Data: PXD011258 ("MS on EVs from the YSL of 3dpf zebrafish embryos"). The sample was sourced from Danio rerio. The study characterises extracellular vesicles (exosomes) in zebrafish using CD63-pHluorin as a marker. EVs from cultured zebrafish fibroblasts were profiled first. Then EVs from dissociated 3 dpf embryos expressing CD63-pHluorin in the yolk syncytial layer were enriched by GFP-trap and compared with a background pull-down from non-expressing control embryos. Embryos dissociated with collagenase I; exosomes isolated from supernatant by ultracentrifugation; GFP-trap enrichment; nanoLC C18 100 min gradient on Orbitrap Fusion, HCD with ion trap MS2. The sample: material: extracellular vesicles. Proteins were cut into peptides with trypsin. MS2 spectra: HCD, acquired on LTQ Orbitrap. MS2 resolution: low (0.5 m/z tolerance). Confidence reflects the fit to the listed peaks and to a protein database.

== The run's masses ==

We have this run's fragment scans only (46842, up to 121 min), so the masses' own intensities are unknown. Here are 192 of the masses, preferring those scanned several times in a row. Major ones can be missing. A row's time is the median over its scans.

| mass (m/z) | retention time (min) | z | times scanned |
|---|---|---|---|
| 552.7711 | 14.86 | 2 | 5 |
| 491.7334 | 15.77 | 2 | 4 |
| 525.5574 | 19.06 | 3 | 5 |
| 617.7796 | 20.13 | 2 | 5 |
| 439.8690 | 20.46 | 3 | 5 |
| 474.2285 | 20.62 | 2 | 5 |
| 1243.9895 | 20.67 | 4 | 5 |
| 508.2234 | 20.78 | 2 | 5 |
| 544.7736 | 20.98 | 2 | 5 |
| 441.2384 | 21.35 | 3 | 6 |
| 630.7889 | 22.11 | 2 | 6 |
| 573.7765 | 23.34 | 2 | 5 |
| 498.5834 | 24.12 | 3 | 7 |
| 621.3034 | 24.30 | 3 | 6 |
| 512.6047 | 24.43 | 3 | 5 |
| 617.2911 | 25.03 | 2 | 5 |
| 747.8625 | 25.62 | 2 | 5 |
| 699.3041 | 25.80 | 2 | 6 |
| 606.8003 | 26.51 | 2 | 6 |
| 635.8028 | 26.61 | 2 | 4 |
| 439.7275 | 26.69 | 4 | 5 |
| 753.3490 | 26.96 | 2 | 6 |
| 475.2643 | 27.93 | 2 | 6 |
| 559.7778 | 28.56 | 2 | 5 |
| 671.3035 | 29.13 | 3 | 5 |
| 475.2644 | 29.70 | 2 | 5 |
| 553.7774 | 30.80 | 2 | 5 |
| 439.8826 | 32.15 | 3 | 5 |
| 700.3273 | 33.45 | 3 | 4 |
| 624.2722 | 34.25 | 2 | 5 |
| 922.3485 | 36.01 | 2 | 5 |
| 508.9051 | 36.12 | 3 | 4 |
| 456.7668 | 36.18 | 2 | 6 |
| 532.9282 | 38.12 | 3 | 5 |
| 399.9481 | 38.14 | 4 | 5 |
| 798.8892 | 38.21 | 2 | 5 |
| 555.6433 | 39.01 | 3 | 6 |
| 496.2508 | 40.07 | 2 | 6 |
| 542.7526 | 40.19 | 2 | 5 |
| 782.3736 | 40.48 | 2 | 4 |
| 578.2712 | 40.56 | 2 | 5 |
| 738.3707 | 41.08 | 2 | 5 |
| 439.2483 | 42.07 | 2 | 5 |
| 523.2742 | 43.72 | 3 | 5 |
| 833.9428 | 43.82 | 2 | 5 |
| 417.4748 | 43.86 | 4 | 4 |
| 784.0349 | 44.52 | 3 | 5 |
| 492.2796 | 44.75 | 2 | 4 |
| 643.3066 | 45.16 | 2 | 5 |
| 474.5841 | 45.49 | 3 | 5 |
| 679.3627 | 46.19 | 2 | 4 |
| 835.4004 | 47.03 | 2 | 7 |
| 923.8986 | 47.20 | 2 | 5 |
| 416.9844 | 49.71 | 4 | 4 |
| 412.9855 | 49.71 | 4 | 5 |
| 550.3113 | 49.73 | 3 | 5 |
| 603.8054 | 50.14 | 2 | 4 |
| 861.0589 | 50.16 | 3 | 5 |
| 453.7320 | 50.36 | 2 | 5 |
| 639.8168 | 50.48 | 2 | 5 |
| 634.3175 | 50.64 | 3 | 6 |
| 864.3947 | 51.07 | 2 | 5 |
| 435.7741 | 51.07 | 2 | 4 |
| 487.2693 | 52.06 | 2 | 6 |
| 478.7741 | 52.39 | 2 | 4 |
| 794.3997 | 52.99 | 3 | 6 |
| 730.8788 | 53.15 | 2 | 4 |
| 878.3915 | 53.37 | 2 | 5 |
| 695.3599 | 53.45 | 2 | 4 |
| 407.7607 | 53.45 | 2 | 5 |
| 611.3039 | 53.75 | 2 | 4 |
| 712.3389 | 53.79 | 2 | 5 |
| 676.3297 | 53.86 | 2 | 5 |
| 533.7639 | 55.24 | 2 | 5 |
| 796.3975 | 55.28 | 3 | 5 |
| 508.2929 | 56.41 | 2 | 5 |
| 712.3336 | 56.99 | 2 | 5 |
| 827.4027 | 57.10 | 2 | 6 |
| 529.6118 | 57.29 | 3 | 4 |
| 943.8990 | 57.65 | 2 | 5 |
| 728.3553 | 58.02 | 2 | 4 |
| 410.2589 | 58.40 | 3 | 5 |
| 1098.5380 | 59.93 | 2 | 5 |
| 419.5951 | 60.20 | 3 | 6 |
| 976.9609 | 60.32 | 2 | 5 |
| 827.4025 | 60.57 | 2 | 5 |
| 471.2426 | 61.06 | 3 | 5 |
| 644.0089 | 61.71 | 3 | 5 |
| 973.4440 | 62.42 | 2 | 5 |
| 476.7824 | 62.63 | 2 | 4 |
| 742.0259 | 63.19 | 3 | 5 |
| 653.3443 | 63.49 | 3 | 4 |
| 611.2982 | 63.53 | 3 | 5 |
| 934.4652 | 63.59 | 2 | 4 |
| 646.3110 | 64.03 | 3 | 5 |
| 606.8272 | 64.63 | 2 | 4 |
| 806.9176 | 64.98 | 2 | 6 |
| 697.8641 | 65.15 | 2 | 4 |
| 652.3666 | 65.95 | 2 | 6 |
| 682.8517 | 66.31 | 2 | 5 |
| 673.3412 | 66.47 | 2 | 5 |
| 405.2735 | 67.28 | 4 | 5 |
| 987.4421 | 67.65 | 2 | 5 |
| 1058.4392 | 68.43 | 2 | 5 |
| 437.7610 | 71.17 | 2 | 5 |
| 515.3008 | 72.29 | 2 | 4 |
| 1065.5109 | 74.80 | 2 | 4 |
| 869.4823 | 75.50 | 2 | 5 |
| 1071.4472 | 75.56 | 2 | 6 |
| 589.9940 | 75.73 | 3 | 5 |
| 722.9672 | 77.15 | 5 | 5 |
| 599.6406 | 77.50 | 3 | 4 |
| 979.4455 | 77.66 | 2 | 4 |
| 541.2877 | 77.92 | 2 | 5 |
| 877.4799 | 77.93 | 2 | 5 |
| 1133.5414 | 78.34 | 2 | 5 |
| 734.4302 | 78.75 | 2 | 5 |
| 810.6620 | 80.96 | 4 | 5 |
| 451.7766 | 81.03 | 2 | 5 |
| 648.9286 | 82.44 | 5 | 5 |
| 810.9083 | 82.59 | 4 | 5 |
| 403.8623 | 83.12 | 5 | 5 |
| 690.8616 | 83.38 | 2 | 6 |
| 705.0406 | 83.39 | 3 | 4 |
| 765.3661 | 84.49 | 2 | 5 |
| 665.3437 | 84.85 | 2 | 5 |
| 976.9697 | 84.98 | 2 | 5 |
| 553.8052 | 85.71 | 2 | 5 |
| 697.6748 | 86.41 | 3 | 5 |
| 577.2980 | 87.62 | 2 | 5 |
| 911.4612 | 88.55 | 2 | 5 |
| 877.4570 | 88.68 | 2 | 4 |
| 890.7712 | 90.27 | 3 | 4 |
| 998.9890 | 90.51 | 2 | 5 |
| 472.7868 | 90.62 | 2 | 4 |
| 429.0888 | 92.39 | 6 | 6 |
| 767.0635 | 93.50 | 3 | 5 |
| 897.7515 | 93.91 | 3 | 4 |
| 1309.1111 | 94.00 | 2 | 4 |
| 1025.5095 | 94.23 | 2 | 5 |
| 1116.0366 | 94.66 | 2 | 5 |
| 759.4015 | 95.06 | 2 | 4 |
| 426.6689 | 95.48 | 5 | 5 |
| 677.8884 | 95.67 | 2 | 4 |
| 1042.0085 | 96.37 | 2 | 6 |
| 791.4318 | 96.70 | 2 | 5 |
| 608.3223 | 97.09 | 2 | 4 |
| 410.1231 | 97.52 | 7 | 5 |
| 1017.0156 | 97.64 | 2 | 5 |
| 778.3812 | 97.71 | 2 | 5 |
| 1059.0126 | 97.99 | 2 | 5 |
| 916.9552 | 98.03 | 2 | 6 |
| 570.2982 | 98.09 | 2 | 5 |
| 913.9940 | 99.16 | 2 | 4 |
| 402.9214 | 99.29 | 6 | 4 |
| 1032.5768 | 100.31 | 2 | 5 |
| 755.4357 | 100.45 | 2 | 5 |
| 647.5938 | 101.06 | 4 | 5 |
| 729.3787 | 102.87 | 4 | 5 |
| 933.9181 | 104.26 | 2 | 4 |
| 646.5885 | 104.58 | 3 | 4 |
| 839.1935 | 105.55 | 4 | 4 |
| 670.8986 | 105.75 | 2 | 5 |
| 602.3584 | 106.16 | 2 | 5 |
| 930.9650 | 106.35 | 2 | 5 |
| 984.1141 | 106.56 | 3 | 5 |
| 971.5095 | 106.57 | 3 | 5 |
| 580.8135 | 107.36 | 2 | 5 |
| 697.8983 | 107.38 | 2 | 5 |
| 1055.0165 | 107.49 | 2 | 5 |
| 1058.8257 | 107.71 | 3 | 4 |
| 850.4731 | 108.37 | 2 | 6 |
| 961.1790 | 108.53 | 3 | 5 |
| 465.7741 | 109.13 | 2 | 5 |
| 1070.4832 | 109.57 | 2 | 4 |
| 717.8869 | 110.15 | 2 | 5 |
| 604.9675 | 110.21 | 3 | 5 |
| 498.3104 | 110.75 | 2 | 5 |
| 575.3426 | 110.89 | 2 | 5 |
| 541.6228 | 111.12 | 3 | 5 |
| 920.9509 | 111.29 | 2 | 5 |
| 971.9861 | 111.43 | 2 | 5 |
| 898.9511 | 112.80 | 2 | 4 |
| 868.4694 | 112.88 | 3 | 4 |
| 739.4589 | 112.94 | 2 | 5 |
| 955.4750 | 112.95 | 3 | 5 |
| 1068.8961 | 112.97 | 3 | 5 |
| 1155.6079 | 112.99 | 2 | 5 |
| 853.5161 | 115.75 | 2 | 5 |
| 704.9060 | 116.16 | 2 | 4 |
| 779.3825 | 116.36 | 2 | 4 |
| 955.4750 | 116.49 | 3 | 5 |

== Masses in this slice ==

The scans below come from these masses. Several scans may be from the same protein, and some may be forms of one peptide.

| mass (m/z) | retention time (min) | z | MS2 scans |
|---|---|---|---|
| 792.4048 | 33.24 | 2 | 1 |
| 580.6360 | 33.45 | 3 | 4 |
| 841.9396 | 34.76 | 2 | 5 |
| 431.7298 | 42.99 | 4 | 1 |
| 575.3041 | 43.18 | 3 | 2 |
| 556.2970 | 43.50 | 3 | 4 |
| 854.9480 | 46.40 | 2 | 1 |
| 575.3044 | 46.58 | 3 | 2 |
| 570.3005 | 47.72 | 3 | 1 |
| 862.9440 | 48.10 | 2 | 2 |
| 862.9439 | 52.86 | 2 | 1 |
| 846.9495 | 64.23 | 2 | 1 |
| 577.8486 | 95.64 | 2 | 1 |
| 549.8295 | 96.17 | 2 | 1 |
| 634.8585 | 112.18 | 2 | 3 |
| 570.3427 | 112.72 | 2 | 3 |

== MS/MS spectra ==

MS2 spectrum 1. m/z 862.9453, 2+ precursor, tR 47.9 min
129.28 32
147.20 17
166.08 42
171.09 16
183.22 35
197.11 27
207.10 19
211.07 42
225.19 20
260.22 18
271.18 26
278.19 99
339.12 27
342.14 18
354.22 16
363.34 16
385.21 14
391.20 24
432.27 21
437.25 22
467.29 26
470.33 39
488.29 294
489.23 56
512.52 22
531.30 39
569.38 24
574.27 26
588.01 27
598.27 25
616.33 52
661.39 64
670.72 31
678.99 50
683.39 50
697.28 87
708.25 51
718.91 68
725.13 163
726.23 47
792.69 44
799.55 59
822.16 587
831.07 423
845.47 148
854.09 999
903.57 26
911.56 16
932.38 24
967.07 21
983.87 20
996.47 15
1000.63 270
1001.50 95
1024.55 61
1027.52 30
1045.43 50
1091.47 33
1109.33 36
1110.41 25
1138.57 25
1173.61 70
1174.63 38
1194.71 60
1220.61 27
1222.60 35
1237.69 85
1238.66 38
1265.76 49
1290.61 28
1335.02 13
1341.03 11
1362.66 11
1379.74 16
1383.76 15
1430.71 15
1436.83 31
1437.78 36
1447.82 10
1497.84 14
Fragment annotation: y(1)+ +K = 147.20; y(2)+ +M = 278.19; y(3)+ +I = 391.20; y(4)+ +P = 488.29; y(5)+ +K = 616.33; y(8)+ +SSL = 903.57; y(9)+ +P = 1000.63; y(10)++ +H = 569.38; y(11)+ +G = 1194.71; y(12)+ +A = 1265.76; y(14)+ +GN = 1436.83; y(14)++ = 718.91; b(5)+ = 531.30; b(10)+ = 996.47; b(12)+ +LK = 1237.69; b(14)+ +PI = 1447.82; y(2)-H2O+ = 260.22; y(4)-H2O+ = 470.33; y(7)-NH3+ = 799.55; b(2)-H2O+ = 271.18; b(7)-NH3+ = 708.25; b(11)-H2O+ = 1091.47; b(12)-NH3+ = 1220.61; b(14)-NH3+ = 1430.71; a(4)+ = 432.27; a(7)+ = 697.28; prec-H2O++ = 854.09; y(4)+ isotope = 489.23; y(9)+ isotope = 1001.50; b(12)+ isotope = 1238.66
Top candidate: (+42.01)-VM(+15.99)GNAGHPSSLKPIMK (prob. 85%)
Protein: Vitellogenin 1 (vtg1, Q1LWN2)

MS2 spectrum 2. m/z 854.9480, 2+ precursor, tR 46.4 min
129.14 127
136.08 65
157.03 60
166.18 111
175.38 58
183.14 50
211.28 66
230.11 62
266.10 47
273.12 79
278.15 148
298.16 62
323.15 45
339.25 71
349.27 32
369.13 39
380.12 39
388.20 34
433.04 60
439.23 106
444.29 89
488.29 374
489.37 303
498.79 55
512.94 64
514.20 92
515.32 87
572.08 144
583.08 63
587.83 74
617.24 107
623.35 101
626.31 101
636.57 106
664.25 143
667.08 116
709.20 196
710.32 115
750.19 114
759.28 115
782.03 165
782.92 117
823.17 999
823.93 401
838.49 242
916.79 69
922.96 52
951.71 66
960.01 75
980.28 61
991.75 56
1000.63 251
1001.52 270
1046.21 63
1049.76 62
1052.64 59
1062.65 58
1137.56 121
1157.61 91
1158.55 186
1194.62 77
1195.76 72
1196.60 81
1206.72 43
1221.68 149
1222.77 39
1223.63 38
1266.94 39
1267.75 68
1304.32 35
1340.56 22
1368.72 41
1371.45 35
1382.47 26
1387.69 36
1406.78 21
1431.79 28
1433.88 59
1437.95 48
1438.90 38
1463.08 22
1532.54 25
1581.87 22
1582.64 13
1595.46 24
Relative to scan 1, this peptide measures about 15.99 Da lighter. Recurring here: that scan's y(2)+, y(4)+, y(9)+ and y(11)+. Moved by the same mass: that scan's b(10)+ to 980.28, b(12)+ to 1221.68, b(14)+ to 1431.79.
Fragment annotation: y(2)+ +MK = 278.15; y(4)+ +PI = 488.29; y(9)+ = 1000.63; y(10)+ +H = 1137.56; y(11)+ +G = 1194.62; b(2)+ +(+26.02)-VM(+15.99) = 273.12; b(4)+ +GN = 444.29; b(6)+ +AG = 572.08; b(7)+ +H = 709.20; b(10)+ +PSS = 980.28; b(12)+ +LK = 1221.68; b(14)+ +PI = 1431.79; b(15)++ +M = 782.03; y(1)-H2O+ = 129.14; b(7)+ isotope = 710.32; y(11)+ isotope = 1195.76; b(12)+ isotope = 1222.77
Top candidate: (+26.02)-VM(+15.99)GNAGHPSSLKPIMK (prob. 90%)
Protein: Vitellogenin 1 (vtg1, Q1LWN2)

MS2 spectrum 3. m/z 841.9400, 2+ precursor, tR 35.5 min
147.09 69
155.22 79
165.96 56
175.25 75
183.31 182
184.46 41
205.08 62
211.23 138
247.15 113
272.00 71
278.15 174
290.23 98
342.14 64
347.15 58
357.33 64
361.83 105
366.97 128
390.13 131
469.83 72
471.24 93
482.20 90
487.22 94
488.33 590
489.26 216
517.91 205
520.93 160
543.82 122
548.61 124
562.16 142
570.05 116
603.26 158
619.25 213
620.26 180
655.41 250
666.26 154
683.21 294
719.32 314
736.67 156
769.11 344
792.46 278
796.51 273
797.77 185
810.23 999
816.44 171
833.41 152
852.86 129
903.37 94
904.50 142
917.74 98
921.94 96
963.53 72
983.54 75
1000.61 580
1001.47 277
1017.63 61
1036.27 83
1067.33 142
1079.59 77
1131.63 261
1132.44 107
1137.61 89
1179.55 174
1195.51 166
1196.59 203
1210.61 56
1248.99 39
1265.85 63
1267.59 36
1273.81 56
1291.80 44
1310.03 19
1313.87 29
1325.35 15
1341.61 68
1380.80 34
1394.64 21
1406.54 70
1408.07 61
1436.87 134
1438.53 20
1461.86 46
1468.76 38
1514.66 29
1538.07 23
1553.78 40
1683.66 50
Relative to scan 2, the neutral mass is about 26.02 Da lighter. Recurring here: scan 2's y(2)+, y(4)+, y(9)+ and y(10)+. Moved by the same mass, divided by the ion's charge: that scan's b(2)+ to 247.15, b(7)+ to 683.21, b(12)+ to 1195.51, b(15)++ to 769.11.
Fragment annotation: y(1)+ +K = 147.09; y(2)+ +M = 278.15; y(4)+ +PI = 488.33; y(7)+ +SLK = 816.44; y(9)+ +PS = 1000.61; y(10)+ +H = 1137.61; y(12)+ +AG = 1265.85; y(14)+ +GN = 1436.87; y(14)++ = 719.32; y(15)++ +M(+15.99) = 792.46; b(2)+ +VM(+15.99) = 247.15; b(5)+ +GNA = 489.26; b(7)+ +GH = 683.21; b(12)+ = 1195.51; b(15)++ +PIM = 769.11; y(9)-NH3+ = 983.54; b(7)-NH3+ = 666.26; a(4)+ = 390.13; b(5)-H2O+ or y(4)-NH3+ = 471.24; y(9)+ isotope = 1001.47
Top candidate: VM(+15.99)GNAGHPSSLKPIMK (prob. 99%)
Protein: Vitellogenin 1 (vtg1, Q1LWN2)

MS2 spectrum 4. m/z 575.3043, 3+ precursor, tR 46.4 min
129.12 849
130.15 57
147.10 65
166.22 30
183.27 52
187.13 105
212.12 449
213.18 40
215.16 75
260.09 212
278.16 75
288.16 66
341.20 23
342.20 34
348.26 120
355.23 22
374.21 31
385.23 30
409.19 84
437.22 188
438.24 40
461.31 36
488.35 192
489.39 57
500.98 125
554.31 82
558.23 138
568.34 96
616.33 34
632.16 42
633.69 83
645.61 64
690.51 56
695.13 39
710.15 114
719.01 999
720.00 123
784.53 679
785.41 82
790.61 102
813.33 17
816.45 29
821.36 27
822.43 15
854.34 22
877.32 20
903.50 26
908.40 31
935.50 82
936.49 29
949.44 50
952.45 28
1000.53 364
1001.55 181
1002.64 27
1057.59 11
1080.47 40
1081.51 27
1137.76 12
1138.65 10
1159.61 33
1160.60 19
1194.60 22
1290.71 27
Against scan 3, this peptide measures about 41.03 Da heavier. Shared peaks include that scan's y(1)+, y(2)+, y(4)+, y(7)+, y(9)+, y(10)+ and y(14)++. Shifted by that mass: that scan's b(2)+ to 288.16.
Fragment annotation: y(1)+ +K = 147.10; y(2)+ +M = 278.16; y(4)+ +PI = 488.35; y(5)+ +K = 616.33; y(7)+ +SL = 816.45; y(7)++ = 409.19; y(8)+ +S = 903.50; y(9)+ +P = 1000.53; y(9)++ = 500.98; y(10)+ +H = 1137.76; y(11)+ +G = 1194.60; y(12)++ +A = 633.69; y(13)++ +N = 690.51; y(14)++ +G = 719.01; y(15)++ +M = 784.53; b(2)+ +(+57.02)-VM = 288.16; b(8)+ = 821.36; b(9)+ +S = 908.40; y(14)-H2O++ = 710.15; a(1)+ or y(1)-H2O+ = 129.12; a(2)+ or y(2)-H2O+ = 260.09; y(4)+ isotope = 489.39; b(8)+ isotope = 822.43; y(9)+ isotope = 1001.55; y(10)+ isotope = 1138.65
Top candidate: (+57.02)-VMGNAGHPSSLKPIMK (prob. 75%)
Protein: Vitellogenin 1 (vtg1, Q1LWN2), if the peptide is right

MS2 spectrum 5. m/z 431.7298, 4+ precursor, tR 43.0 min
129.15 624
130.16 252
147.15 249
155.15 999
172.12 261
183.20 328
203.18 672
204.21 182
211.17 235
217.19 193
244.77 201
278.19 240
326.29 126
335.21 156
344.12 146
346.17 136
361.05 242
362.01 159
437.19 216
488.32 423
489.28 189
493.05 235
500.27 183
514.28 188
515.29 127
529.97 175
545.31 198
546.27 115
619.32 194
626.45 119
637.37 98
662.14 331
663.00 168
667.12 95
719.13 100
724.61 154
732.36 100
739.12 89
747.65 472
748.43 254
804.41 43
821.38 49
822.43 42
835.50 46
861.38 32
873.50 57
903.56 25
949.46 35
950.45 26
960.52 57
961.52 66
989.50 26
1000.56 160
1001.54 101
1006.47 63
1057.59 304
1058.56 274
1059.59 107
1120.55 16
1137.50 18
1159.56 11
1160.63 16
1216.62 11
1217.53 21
Against scan 3, this peptide measures about 41.02 Da heavier. Recurring here: that scan's y(1)+, y(2)+ and y(4)+.
Fragment annotation: y(1)+ +K = 147.15; y(2)+ +M = 278.19; y(4)+ +PI = 488.32; y(4)++ = 244.77; y(7)+ +SLK(+57.02) = 873.50; y(7)++ = 437.19; y(8)+ +S = 960.52; y(9)+ +P = 1057.59; y(11)++ +GH = 626.45; y(12)++ +A = 662.14; y(13)++ +N = 719.13; y(14)++ +G = 747.65; y(1)-H2O+ = 129.15; a(2)+ = 203.18; b(7)+ or b(13)++ = 667.12; y(4)+ isotope = 489.28
Top candidate: VMGNAGHPSSLK(+57.02)PIMK (prob. 65%)
Protein: Vitellogenin 1 (vtg1, Q1LWN2), if the peptide is right

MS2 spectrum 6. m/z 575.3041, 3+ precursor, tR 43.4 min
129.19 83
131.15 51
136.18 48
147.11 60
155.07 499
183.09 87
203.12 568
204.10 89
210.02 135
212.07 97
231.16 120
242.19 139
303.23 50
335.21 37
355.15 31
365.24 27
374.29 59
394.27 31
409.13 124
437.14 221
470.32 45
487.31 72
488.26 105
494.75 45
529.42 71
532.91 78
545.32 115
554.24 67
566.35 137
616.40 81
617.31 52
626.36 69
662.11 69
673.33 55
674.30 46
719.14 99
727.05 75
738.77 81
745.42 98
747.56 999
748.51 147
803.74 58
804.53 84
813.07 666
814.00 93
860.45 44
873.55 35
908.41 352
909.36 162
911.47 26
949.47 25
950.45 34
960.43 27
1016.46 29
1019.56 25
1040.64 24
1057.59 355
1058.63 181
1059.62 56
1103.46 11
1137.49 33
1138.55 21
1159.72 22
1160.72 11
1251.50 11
Fragment annotation: y(1)+ +K = 147.11; y(2)+ +M(+57.02) = 335.21; y(4)+ +PI = 545.32; y(5)+ +K = 673.33; y(7)+ +SL = 873.55; y(7)++ = 437.14; y(8)+ +S = 960.43; y(9)+ +P = 1057.59; y(9)++ = 529.42; y(11)+ +GH = 1251.50; y(11)++ = 626.36; y(12)++ +A = 662.11; y(13)++ +N = 719.14; y(14)++ +G = 747.56; y(15)++ +M = 813.07; b(2)+ +VM = 231.16; y(1)-H2O+ = 129.19; a(2)+ = 203.12; y(14)-H2O++ or y(14)-NH3++ = 738.77; y(9)+ isotope = 1058.63
Top candidate: VMGNAGHPSSLKPIM(+57.02)K (prob. 35%) or VMGNAGHPSSLK(+57.02)PIMK (prob. 35%)
Positional isomers that this scan does not fully resolve.
Protein: Vitellogenin 1 (vtg1, Q1LWN2), if the peptide is right

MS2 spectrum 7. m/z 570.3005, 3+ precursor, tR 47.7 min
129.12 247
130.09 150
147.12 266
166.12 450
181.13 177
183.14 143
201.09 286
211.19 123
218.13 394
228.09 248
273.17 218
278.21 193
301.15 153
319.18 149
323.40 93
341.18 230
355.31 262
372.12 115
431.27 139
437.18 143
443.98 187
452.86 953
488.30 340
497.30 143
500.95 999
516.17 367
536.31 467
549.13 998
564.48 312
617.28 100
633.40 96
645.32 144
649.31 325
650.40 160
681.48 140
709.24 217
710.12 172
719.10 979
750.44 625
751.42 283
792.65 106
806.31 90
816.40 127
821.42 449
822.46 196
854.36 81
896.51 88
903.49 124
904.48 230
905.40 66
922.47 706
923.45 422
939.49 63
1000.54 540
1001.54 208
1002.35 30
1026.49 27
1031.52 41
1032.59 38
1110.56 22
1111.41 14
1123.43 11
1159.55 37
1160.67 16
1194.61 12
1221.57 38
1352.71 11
The same neutral mass as scan 2, at another charge. The peaks in common include that scan's b(2)+, b(7)+, b(12)+, y(2)+, y(4)+, y(9)+ and y(11)+.
Fragment annotation: y(1)+ +K = 147.12; y(2)+ +M = 278.21; y(4)+ +PI = 488.30; y(7)+ +SLK = 816.40; y(8)+ +S = 903.49; y(9)+ +P = 1000.54; y(9)++ = 500.95; y(11)+ +GH = 1194.61; y(12)++ +A = 633.40; y(14)++ +GN = 719.10; y(15)++ +M(+15.99) = 792.65; b(2)+ +(+26.02)-VM(+15.99) = 273.17; b(7)+ = 709.24; b(7)++ = 355.31; b(8)+ +P = 806.31; b(12)+ = 1221.57; y(1)-H2O+ = 129.12; b(5)-H2O+ = 497.30; prec-H2O+++ = 564.48; y(9)+ isotope = 1001.54
Top candidate: (+26.02)-VM(+15.99)GNAGHPSSLKPIMK (prob. 85%)
Protein: Vitellogenin 1 (vtg1, Q1LWN2)

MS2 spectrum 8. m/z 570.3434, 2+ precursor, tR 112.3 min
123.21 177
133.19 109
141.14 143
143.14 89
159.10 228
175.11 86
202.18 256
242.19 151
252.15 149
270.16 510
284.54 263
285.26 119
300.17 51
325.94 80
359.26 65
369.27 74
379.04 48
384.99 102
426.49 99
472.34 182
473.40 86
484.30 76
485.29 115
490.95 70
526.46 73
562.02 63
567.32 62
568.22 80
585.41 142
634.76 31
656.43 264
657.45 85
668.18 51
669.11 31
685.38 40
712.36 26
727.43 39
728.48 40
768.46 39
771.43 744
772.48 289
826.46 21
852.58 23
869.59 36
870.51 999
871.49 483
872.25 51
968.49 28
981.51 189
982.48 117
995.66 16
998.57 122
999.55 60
Fragment annotation: y(1)+ +R = 175.11; y(3)+ +AL = 359.26; y(4)+ +L = 472.34; y(5)+ +I = 585.41; y(6)+ +A = 656.43; y(7)+ +D = 771.43; y(8)+ +V = 870.51; y(9)+ +Q = 998.57; b(2)+ +(+42.01)-VQ = 270.16; b(3)+ +V = 369.27; b(4)+ +D = 484.30; y(5)-H2O+ = 567.32; y(9)-NH3+ = 981.51; b(2)-H2O+ = 252.15; a(2)+ = 242.19; y(6)+ isotope = 657.45; y(7)+ isotope = 772.48; y(8)+ isotope = 871.49; y(9)-NH3+ isotope = 982.48; y(9)+ isotope = 999.55
Top candidate: (+42.01)-VQVDAILALR (prob. 85%)
Protein: Vitellogenin 1 (vtg1, Q1LWN2)

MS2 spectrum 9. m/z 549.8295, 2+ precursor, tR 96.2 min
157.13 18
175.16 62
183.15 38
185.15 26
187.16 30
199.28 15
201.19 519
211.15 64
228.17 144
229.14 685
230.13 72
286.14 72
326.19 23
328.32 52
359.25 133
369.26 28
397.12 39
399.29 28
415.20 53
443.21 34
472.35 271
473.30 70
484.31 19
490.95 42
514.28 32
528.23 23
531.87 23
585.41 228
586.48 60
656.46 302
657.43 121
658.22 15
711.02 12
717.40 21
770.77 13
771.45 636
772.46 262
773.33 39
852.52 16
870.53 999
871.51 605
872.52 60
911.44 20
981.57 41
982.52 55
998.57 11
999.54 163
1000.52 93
Against scan 8, the neutral mass is about 41.03 Da lighter. Shared peaks include that scan's y(1)+, y(3)+, y(4)+, y(5)+, y(6)+, y(7)+ and y(8)+. Shifted by that mass: scan 8's b(2)+ to 229.14, b(3)+ to 328.32, b(4)+ to 443.21.
Fragment annotation: y(1)+ +R = 175.16; y(3)+ +AL = 359.25; y(4)+ +L = 472.35; y(5)+ +I = 585.41; y(6)+ +A = 656.46; y(7)+ +D = 771.45; y(8)+ +V = 870.53; y(9)+ +Q(+0.98) = 999.54; b(2)+ +VQ(+0.98) = 229.14; b(3)+ +V = 328.32; b(4)+ +D = 443.21; b(5)+ +A = 514.28; y(1)-H2O+ = 157.13; y(8)-H2O+ = 852.52; y(9)-H2O+ = 981.57; y(9)-NH3+ = 982.52; b(2)-H2O+ = 211.15; a(2)+ = 201.19; a(4)+ = 415.20; y(4)+ isotope = 473.30; y(5)+ isotope = 586.48; y(6)+ isotope = 657.43; y(7)+ isotope = 772.46; y(8)+ isotope = 871.51; y(9)+ isotope = 1000.52
Top candidate: VQ(+0.98)VDAILALR (prob. 95%)
Protein: Vitellogenin 1 (vtg1, Q1LWN2)

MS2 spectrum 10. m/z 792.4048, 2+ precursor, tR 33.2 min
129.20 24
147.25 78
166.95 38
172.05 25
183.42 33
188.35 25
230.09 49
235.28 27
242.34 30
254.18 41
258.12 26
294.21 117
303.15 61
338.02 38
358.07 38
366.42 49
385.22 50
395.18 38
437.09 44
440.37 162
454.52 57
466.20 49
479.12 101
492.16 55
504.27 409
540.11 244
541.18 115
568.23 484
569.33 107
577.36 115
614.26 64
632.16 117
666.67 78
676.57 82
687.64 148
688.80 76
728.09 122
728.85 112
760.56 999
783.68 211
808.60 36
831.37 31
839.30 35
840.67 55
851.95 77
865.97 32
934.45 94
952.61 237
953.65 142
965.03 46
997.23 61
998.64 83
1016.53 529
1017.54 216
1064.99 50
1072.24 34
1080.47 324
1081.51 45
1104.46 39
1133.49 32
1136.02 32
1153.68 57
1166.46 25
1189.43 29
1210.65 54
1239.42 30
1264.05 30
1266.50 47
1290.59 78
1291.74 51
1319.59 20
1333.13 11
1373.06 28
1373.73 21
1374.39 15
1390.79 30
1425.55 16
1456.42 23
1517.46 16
Fragment annotation: y(2)+ +M(+15.99)K = 294.21; y(4)+ +PI = 504.27; y(9)+ = 1016.53; y(10)+ +H = 1153.68; y(10)++ = 577.36; y(11)+ +G = 1210.65; b(3)+ +MGN = 303.15; b(6)+ +AGH = 568.23; b(9)+ +PSS = 839.30; b(11)+ +LK = 1080.47; b(13)+ +PI = 1290.59; y(5)-H2O+ = 614.26; b(2)-NH3+ = 172.05; b(10)-H2O+ = 934.45; a(6)+ = 540.11; y(5)+ or y(12)-H2O++ = 632.16; prec-H2O++ = 783.68; b(6)+ isotope = 569.33; y(9)+ isotope = 1017.54; b(11)+ isotope = 1081.51; b(13)+ isotope = 1291.74
Top candidate: MGNAGHPSSLKPIM(+15.99)K (prob. 99%)
Protein: Vitellogenin 1 (vtg1, Q1LWN2)

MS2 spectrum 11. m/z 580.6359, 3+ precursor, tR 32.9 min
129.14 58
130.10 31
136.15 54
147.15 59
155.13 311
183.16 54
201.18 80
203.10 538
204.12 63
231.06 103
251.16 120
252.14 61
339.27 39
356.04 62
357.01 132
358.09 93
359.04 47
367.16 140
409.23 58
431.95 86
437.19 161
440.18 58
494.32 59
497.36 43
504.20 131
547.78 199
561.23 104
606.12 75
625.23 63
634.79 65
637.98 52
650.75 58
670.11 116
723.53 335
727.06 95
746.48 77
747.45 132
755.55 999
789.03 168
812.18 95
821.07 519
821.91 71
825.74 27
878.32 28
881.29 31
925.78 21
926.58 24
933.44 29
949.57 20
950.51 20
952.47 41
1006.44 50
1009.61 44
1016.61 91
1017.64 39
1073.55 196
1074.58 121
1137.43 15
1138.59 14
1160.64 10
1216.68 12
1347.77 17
Fragment annotation: y(1)+ +K = 147.15; y(4)+ +PIM(+15.99) = 504.20; y(9)+ = 1073.55; y(10)++ +H = 606.12; y(12)++ +AG = 670.11; y(13)++ +N = 727.06; y(14)++ +G = 755.55; y(15)++ +M = 821.07; y(15)+++ = 547.78; b(2)+ +VM = 231.06; b(14)++ = 723.53; y(1)-H2O+ = 129.14; a(2)+ = 203.10; y(15)-H2O++ or y(15)-NH3++ = 812.18; y(9)+ isotope = 1074.58
Top candidate: VMGNAGHPSSLK(+57.02)PIM(+15.99)K (prob. 65%)
Protein: Vitellogenin 1 (vtg1, Q1LWN2), if the peptide is right

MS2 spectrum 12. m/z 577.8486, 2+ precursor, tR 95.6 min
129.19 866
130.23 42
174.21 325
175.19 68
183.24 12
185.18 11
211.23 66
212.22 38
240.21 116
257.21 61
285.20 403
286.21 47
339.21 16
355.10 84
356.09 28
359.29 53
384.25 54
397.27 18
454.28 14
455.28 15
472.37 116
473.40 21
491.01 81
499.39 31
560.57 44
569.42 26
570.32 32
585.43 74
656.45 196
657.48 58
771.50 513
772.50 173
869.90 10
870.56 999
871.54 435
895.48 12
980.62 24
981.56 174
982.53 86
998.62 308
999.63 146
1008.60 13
Compared with scan 8, the neutral mass is about 15.01 Da heavier. Recurring here: scan 8's y(1)+, y(3)+, y(4)+, y(5)+, y(6)+, y(7)+, y(8)+ and y(9)+. Moved by the same mass: that scan's b(2)+ to 285.20, b(3)+ to 384.25, b(4)+ to 499.39.
Fragment annotation: y(1)+ +R = 175.19; y(3)+ +AL = 359.29; y(4)+ +L = 472.37; y(5)+ +I = 585.43; y(6)+ +A = 656.45; y(7)+ +D = 771.50; y(8)+ +V = 870.56; y(9)+ +Q = 998.62; b(2)+ +(+57.02)-VQ = 285.20; b(3)+ +V = 384.25; b(4)+ +D = 499.39; b(5)+ +A = 570.32; y(4)-NH3+ = 455.28; y(9)-NH3+ = 981.56; y(9)-H2O++ = 491.01; a(1)+ = 129.19; a(2)+ = 257.21; y(4)+ isotope = 473.40; y(6)+ isotope = 657.48; y(7)+ isotope = 772.50; y(8)+ isotope = 871.54; y(9)-NH3+ isotope = 982.53; y(9)+ isotope = 999.63
Top candidate: (+57.02)-VQVDAILALR (prob. 90%)
Protein: Vitellogenin 1 (vtg1, Q1LWN2)

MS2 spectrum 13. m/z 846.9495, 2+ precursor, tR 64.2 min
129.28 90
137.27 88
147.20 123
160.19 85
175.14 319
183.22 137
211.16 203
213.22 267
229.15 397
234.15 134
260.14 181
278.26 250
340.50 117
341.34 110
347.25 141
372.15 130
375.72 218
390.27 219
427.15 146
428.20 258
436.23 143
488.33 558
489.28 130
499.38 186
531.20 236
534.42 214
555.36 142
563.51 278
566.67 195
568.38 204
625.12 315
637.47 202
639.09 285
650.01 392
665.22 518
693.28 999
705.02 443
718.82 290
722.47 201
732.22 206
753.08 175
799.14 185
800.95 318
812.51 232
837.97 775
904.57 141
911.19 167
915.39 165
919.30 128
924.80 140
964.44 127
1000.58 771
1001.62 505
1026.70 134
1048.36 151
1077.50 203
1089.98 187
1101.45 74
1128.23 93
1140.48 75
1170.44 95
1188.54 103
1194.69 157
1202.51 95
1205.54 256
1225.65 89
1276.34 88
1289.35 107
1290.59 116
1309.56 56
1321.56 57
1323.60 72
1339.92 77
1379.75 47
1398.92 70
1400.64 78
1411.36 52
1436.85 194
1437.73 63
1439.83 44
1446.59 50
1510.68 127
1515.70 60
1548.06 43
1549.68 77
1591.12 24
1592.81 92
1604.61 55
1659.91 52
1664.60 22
Relative to scan 7, the neutral mass is about 16.00 Da lighter. The peaks in common include that scan's y(1)+, y(2)+, y(4)+, y(9)+, y(11)+ and y(14)++. Moved by the same mass: that scan's b(7)+ to 693.28, b(12)+ to 1205.54.
Fragment annotation: y(1)+ +K = 147.20; y(2)+ +M = 278.26; y(4)+ +PI = 488.33; y(9)+ = 1000.58; y(11)+ +GH = 1194.69; y(13)+ +NA = 1379.75; y(14)+ +G = 1436.85; y(14)++ = 718.82; b(4)+ = 428.20; b(5)+ +A = 499.38; b(7)+ +GH = 693.28; b(10)+ +PSS = 964.44; b(11)+ +L = 1077.50; b(12)+ +K = 1205.54; y(2)-H2O+ = 260.14; y(15)-H2O+ = 1549.68; b(12)-NH3+ = 1188.54; a(2)+ = 229.15; a(7)+ = 665.22; prec-H2O++ = 837.97; y(4)+ isotope = 489.28; y(9)+ isotope = 1001.62; y(14)+ isotope = 1437.73
Top candidate: (+26.02)-VMGNAGHPSSLKPIMK (prob. 85%)
Protein: Vitellogenin 1 (vtg1, Q1LWN2)

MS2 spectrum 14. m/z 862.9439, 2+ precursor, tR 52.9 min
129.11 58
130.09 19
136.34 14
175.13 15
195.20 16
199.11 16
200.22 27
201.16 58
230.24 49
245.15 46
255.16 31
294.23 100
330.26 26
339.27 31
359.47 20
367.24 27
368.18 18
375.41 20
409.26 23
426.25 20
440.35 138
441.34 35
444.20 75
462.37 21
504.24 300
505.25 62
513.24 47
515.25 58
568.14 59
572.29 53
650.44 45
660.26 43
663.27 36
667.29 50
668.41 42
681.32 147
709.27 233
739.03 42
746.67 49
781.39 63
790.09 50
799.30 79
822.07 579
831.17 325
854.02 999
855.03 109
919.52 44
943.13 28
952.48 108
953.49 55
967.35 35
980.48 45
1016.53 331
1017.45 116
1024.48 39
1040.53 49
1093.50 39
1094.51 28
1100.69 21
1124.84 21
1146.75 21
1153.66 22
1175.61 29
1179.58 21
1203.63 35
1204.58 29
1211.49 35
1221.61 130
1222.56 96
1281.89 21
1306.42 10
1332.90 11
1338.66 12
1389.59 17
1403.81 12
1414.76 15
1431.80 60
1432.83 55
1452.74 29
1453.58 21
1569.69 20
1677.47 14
Against scan 2, the neutral mass is about 15.99 Da heavier. Shared peaks include that scan's b(4)+, b(6)+, b(7)+, b(10)+, b(12)+ and b(14)+. Moved by the same mass: scan 2's y(2)+ to 294.23, y(4)+ to 504.24, y(9)+ to 1016.53, y(10)+ to 1153.66.
Fragment annotation: y(2)+ +M(+15.99)K = 294.23; y(4)+ +PI = 504.24; y(8)+ = 919.52; y(9)+ +P = 1016.53; y(10)+ +H = 1153.66; y(14)+ = 1452.74; b(3)+ +(+42.01)-VMG = 330.26; b(4)+ +N = 444.20; b(5)+ +A = 515.25; b(6)+ +G = 572.29; b(7)+ +H = 709.27; b(10)+ +PSS = 980.48; b(11)+ +L = 1093.50; b(12)+ +K = 1221.61; b(14)+ +PI = 1431.80; y(1)-H2O+ = 129.11; b(2)-H2O+ = 255.16; b(4)-H2O+ = 426.25; b(12)-H2O+ = 1203.63; b(14)-NH3+ = 1414.76; a(2)+ = 245.15; a(7)+ = 681.32; a(10)+ = 952.48; prec-H2O++ = 854.02; y(4)+ isotope = 505.25; y(9)+ isotope = 1017.45; b(11)+ isotope = 1094.51; b(12)+ isotope = 1222.56; b(14)+ isotope = 1432.83; y(14)+ isotope = 1453.58
Top candidate: (+42.01)-VMGNAGHPSSLKPIM(+15.99)K (prob. 85%)
Protein: Vitellogenin 1 (vtg1, Q1LWN2)

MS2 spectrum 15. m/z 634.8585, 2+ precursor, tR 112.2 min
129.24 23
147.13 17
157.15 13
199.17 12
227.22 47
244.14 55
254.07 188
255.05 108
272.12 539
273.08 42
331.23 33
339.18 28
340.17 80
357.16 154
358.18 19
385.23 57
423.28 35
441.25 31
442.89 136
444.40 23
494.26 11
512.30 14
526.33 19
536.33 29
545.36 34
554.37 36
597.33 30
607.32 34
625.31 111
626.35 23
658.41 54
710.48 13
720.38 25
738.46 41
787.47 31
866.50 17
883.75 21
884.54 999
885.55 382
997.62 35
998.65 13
Fragment annotation: y(1)+ +K = 147.13; y(3)+ +AL = 331.23; y(4)+ +L = 444.40; y(5)+ +T = 545.36; y(6)+ +I = 658.41; y(7)+ +E = 787.47; y(8)+ +P = 884.54; y(8)++ = 442.89; y(9)+ +I = 997.62; b(2)+ +(+42.01)-ND = 272.12; b(3)+ +I = 385.23; y(8)-H2O+ = 866.50; b(2)-H2O+ = 254.07; a(2)+ = 244.14; a(3)+ = 357.16; y(8)+ isotope = 885.55; y(9)+ isotope = 998.65
Top candidate: (+42.01)-NDIPEITLALK (prob. 80%)
Protein: Vitellogenin 1 (vtg1, Q1LWN2), if the peptide is right

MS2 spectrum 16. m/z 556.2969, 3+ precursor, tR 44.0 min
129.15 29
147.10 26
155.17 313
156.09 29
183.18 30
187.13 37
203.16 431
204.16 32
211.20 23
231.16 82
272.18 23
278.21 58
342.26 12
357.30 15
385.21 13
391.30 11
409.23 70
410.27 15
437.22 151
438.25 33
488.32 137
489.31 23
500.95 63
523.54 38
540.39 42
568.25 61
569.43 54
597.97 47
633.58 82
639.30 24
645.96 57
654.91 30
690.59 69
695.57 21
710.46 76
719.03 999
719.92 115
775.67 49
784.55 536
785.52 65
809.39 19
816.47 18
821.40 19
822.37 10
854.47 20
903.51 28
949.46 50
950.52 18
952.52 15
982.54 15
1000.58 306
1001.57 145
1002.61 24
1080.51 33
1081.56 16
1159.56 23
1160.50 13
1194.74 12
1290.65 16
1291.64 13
Against scan 3, the neutral mass is about 16.00 Da lighter. The peaks in common include scan 3's y(1)+, y(2)+, y(4)+, y(9)+ and y(14)++. Shifted by that mass, divided by the ion's charge: scan 3's b(2)+ to 231.16, y(15)++ to 784.55.
Fragment annotation: y(1)+ +K = 147.10; y(2)+ +M = 278.21; y(4)+ +PI = 488.32; y(8)+ = 903.51; y(9)+ +P = 1000.58; y(9)++ = 500.95; y(11)+ +GH = 1194.74; y(11)++ = 597.97; y(12)++ +A = 633.58; y(13)++ +N = 690.59; y(14)++ +G = 719.03; y(15)++ +M = 784.55; y(15)+++ = 523.54; b(2)+ +VM = 231.16; b(14)++ = 695.57; y(1)-H2O+ = 129.15; a(2)+ = 203.16; y(4)+ isotope = 489.31; y(9)+ isotope = 1001.57
Top candidate: VMGNAGHPSSLKPIMK (prob. 99%)
Protein: Vitellogenin 1 (vtg1, Q1LWN2)

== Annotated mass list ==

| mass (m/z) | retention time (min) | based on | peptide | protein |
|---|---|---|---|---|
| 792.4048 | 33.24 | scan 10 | MGNAGHPSSLKPIM(+15.99)K | vtg1 |
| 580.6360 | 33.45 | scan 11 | VMGNAGHPSSLK(+57.02)PIM(+15.99)K (uncertain) | vtg1, if the peptide is right |
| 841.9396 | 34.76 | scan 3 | VM(+15.99)GNAGHPSSLKPIMK | vtg1 |
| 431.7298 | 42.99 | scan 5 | VMGNAGHPSSLK(+57.02)PIMK (uncertain) | vtg1, if the peptide is right |
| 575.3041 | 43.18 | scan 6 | VMGNAGHPSSLKPIM(+57.02)K (only a guess) | vtg1, if the peptide is right |
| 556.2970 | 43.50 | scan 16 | VMGNAGHPSSLKPIMK | vtg1 |
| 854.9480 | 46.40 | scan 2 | (+26.02)-VM(+15.99)GNAGHPSSLKPIMK | vtg1 |
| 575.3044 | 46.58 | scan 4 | (+57.02)-VMGNAGHPSSLKPIMK (uncertain) | vtg1, if the peptide is right |
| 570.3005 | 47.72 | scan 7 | (+26.02)-VM(+15.99)GNAGHPSSLKPIMK | vtg1 |
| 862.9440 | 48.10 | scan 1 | (+42.01)-VM(+15.99)GNAGHPSSLKPIMK | vtg1 |
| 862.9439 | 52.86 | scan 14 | (+42.01)-VMGNAGHPSSLKPIM(+15.99)K | vtg1 |
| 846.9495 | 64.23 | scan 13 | (+26.02)-VMGNAGHPSSLKPIMK | vtg1 |
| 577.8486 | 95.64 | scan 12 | (+57.02)-VQVDAILALR | vtg1 |
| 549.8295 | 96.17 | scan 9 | VQ(+0.98)VDAILALR | vtg1 |
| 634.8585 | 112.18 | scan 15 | (+42.01)-NDIPEITLALK (uncertain) | vtg1, if the peptide is right |
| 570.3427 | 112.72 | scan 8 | (+42.01)-VQVDAILALR | vtg1 |

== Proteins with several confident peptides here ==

- Scans 1, 2, 3, 7, 8, 9, 10, 12, 13, 14 and 16: 3 peptides of Vitellogenin 1 (vtg1, Q1LWN2). These scans cover residues 483-498 and 514-523 of its 1362 residues. Scans 4, 5, 6, 11 and 15 may belong here too.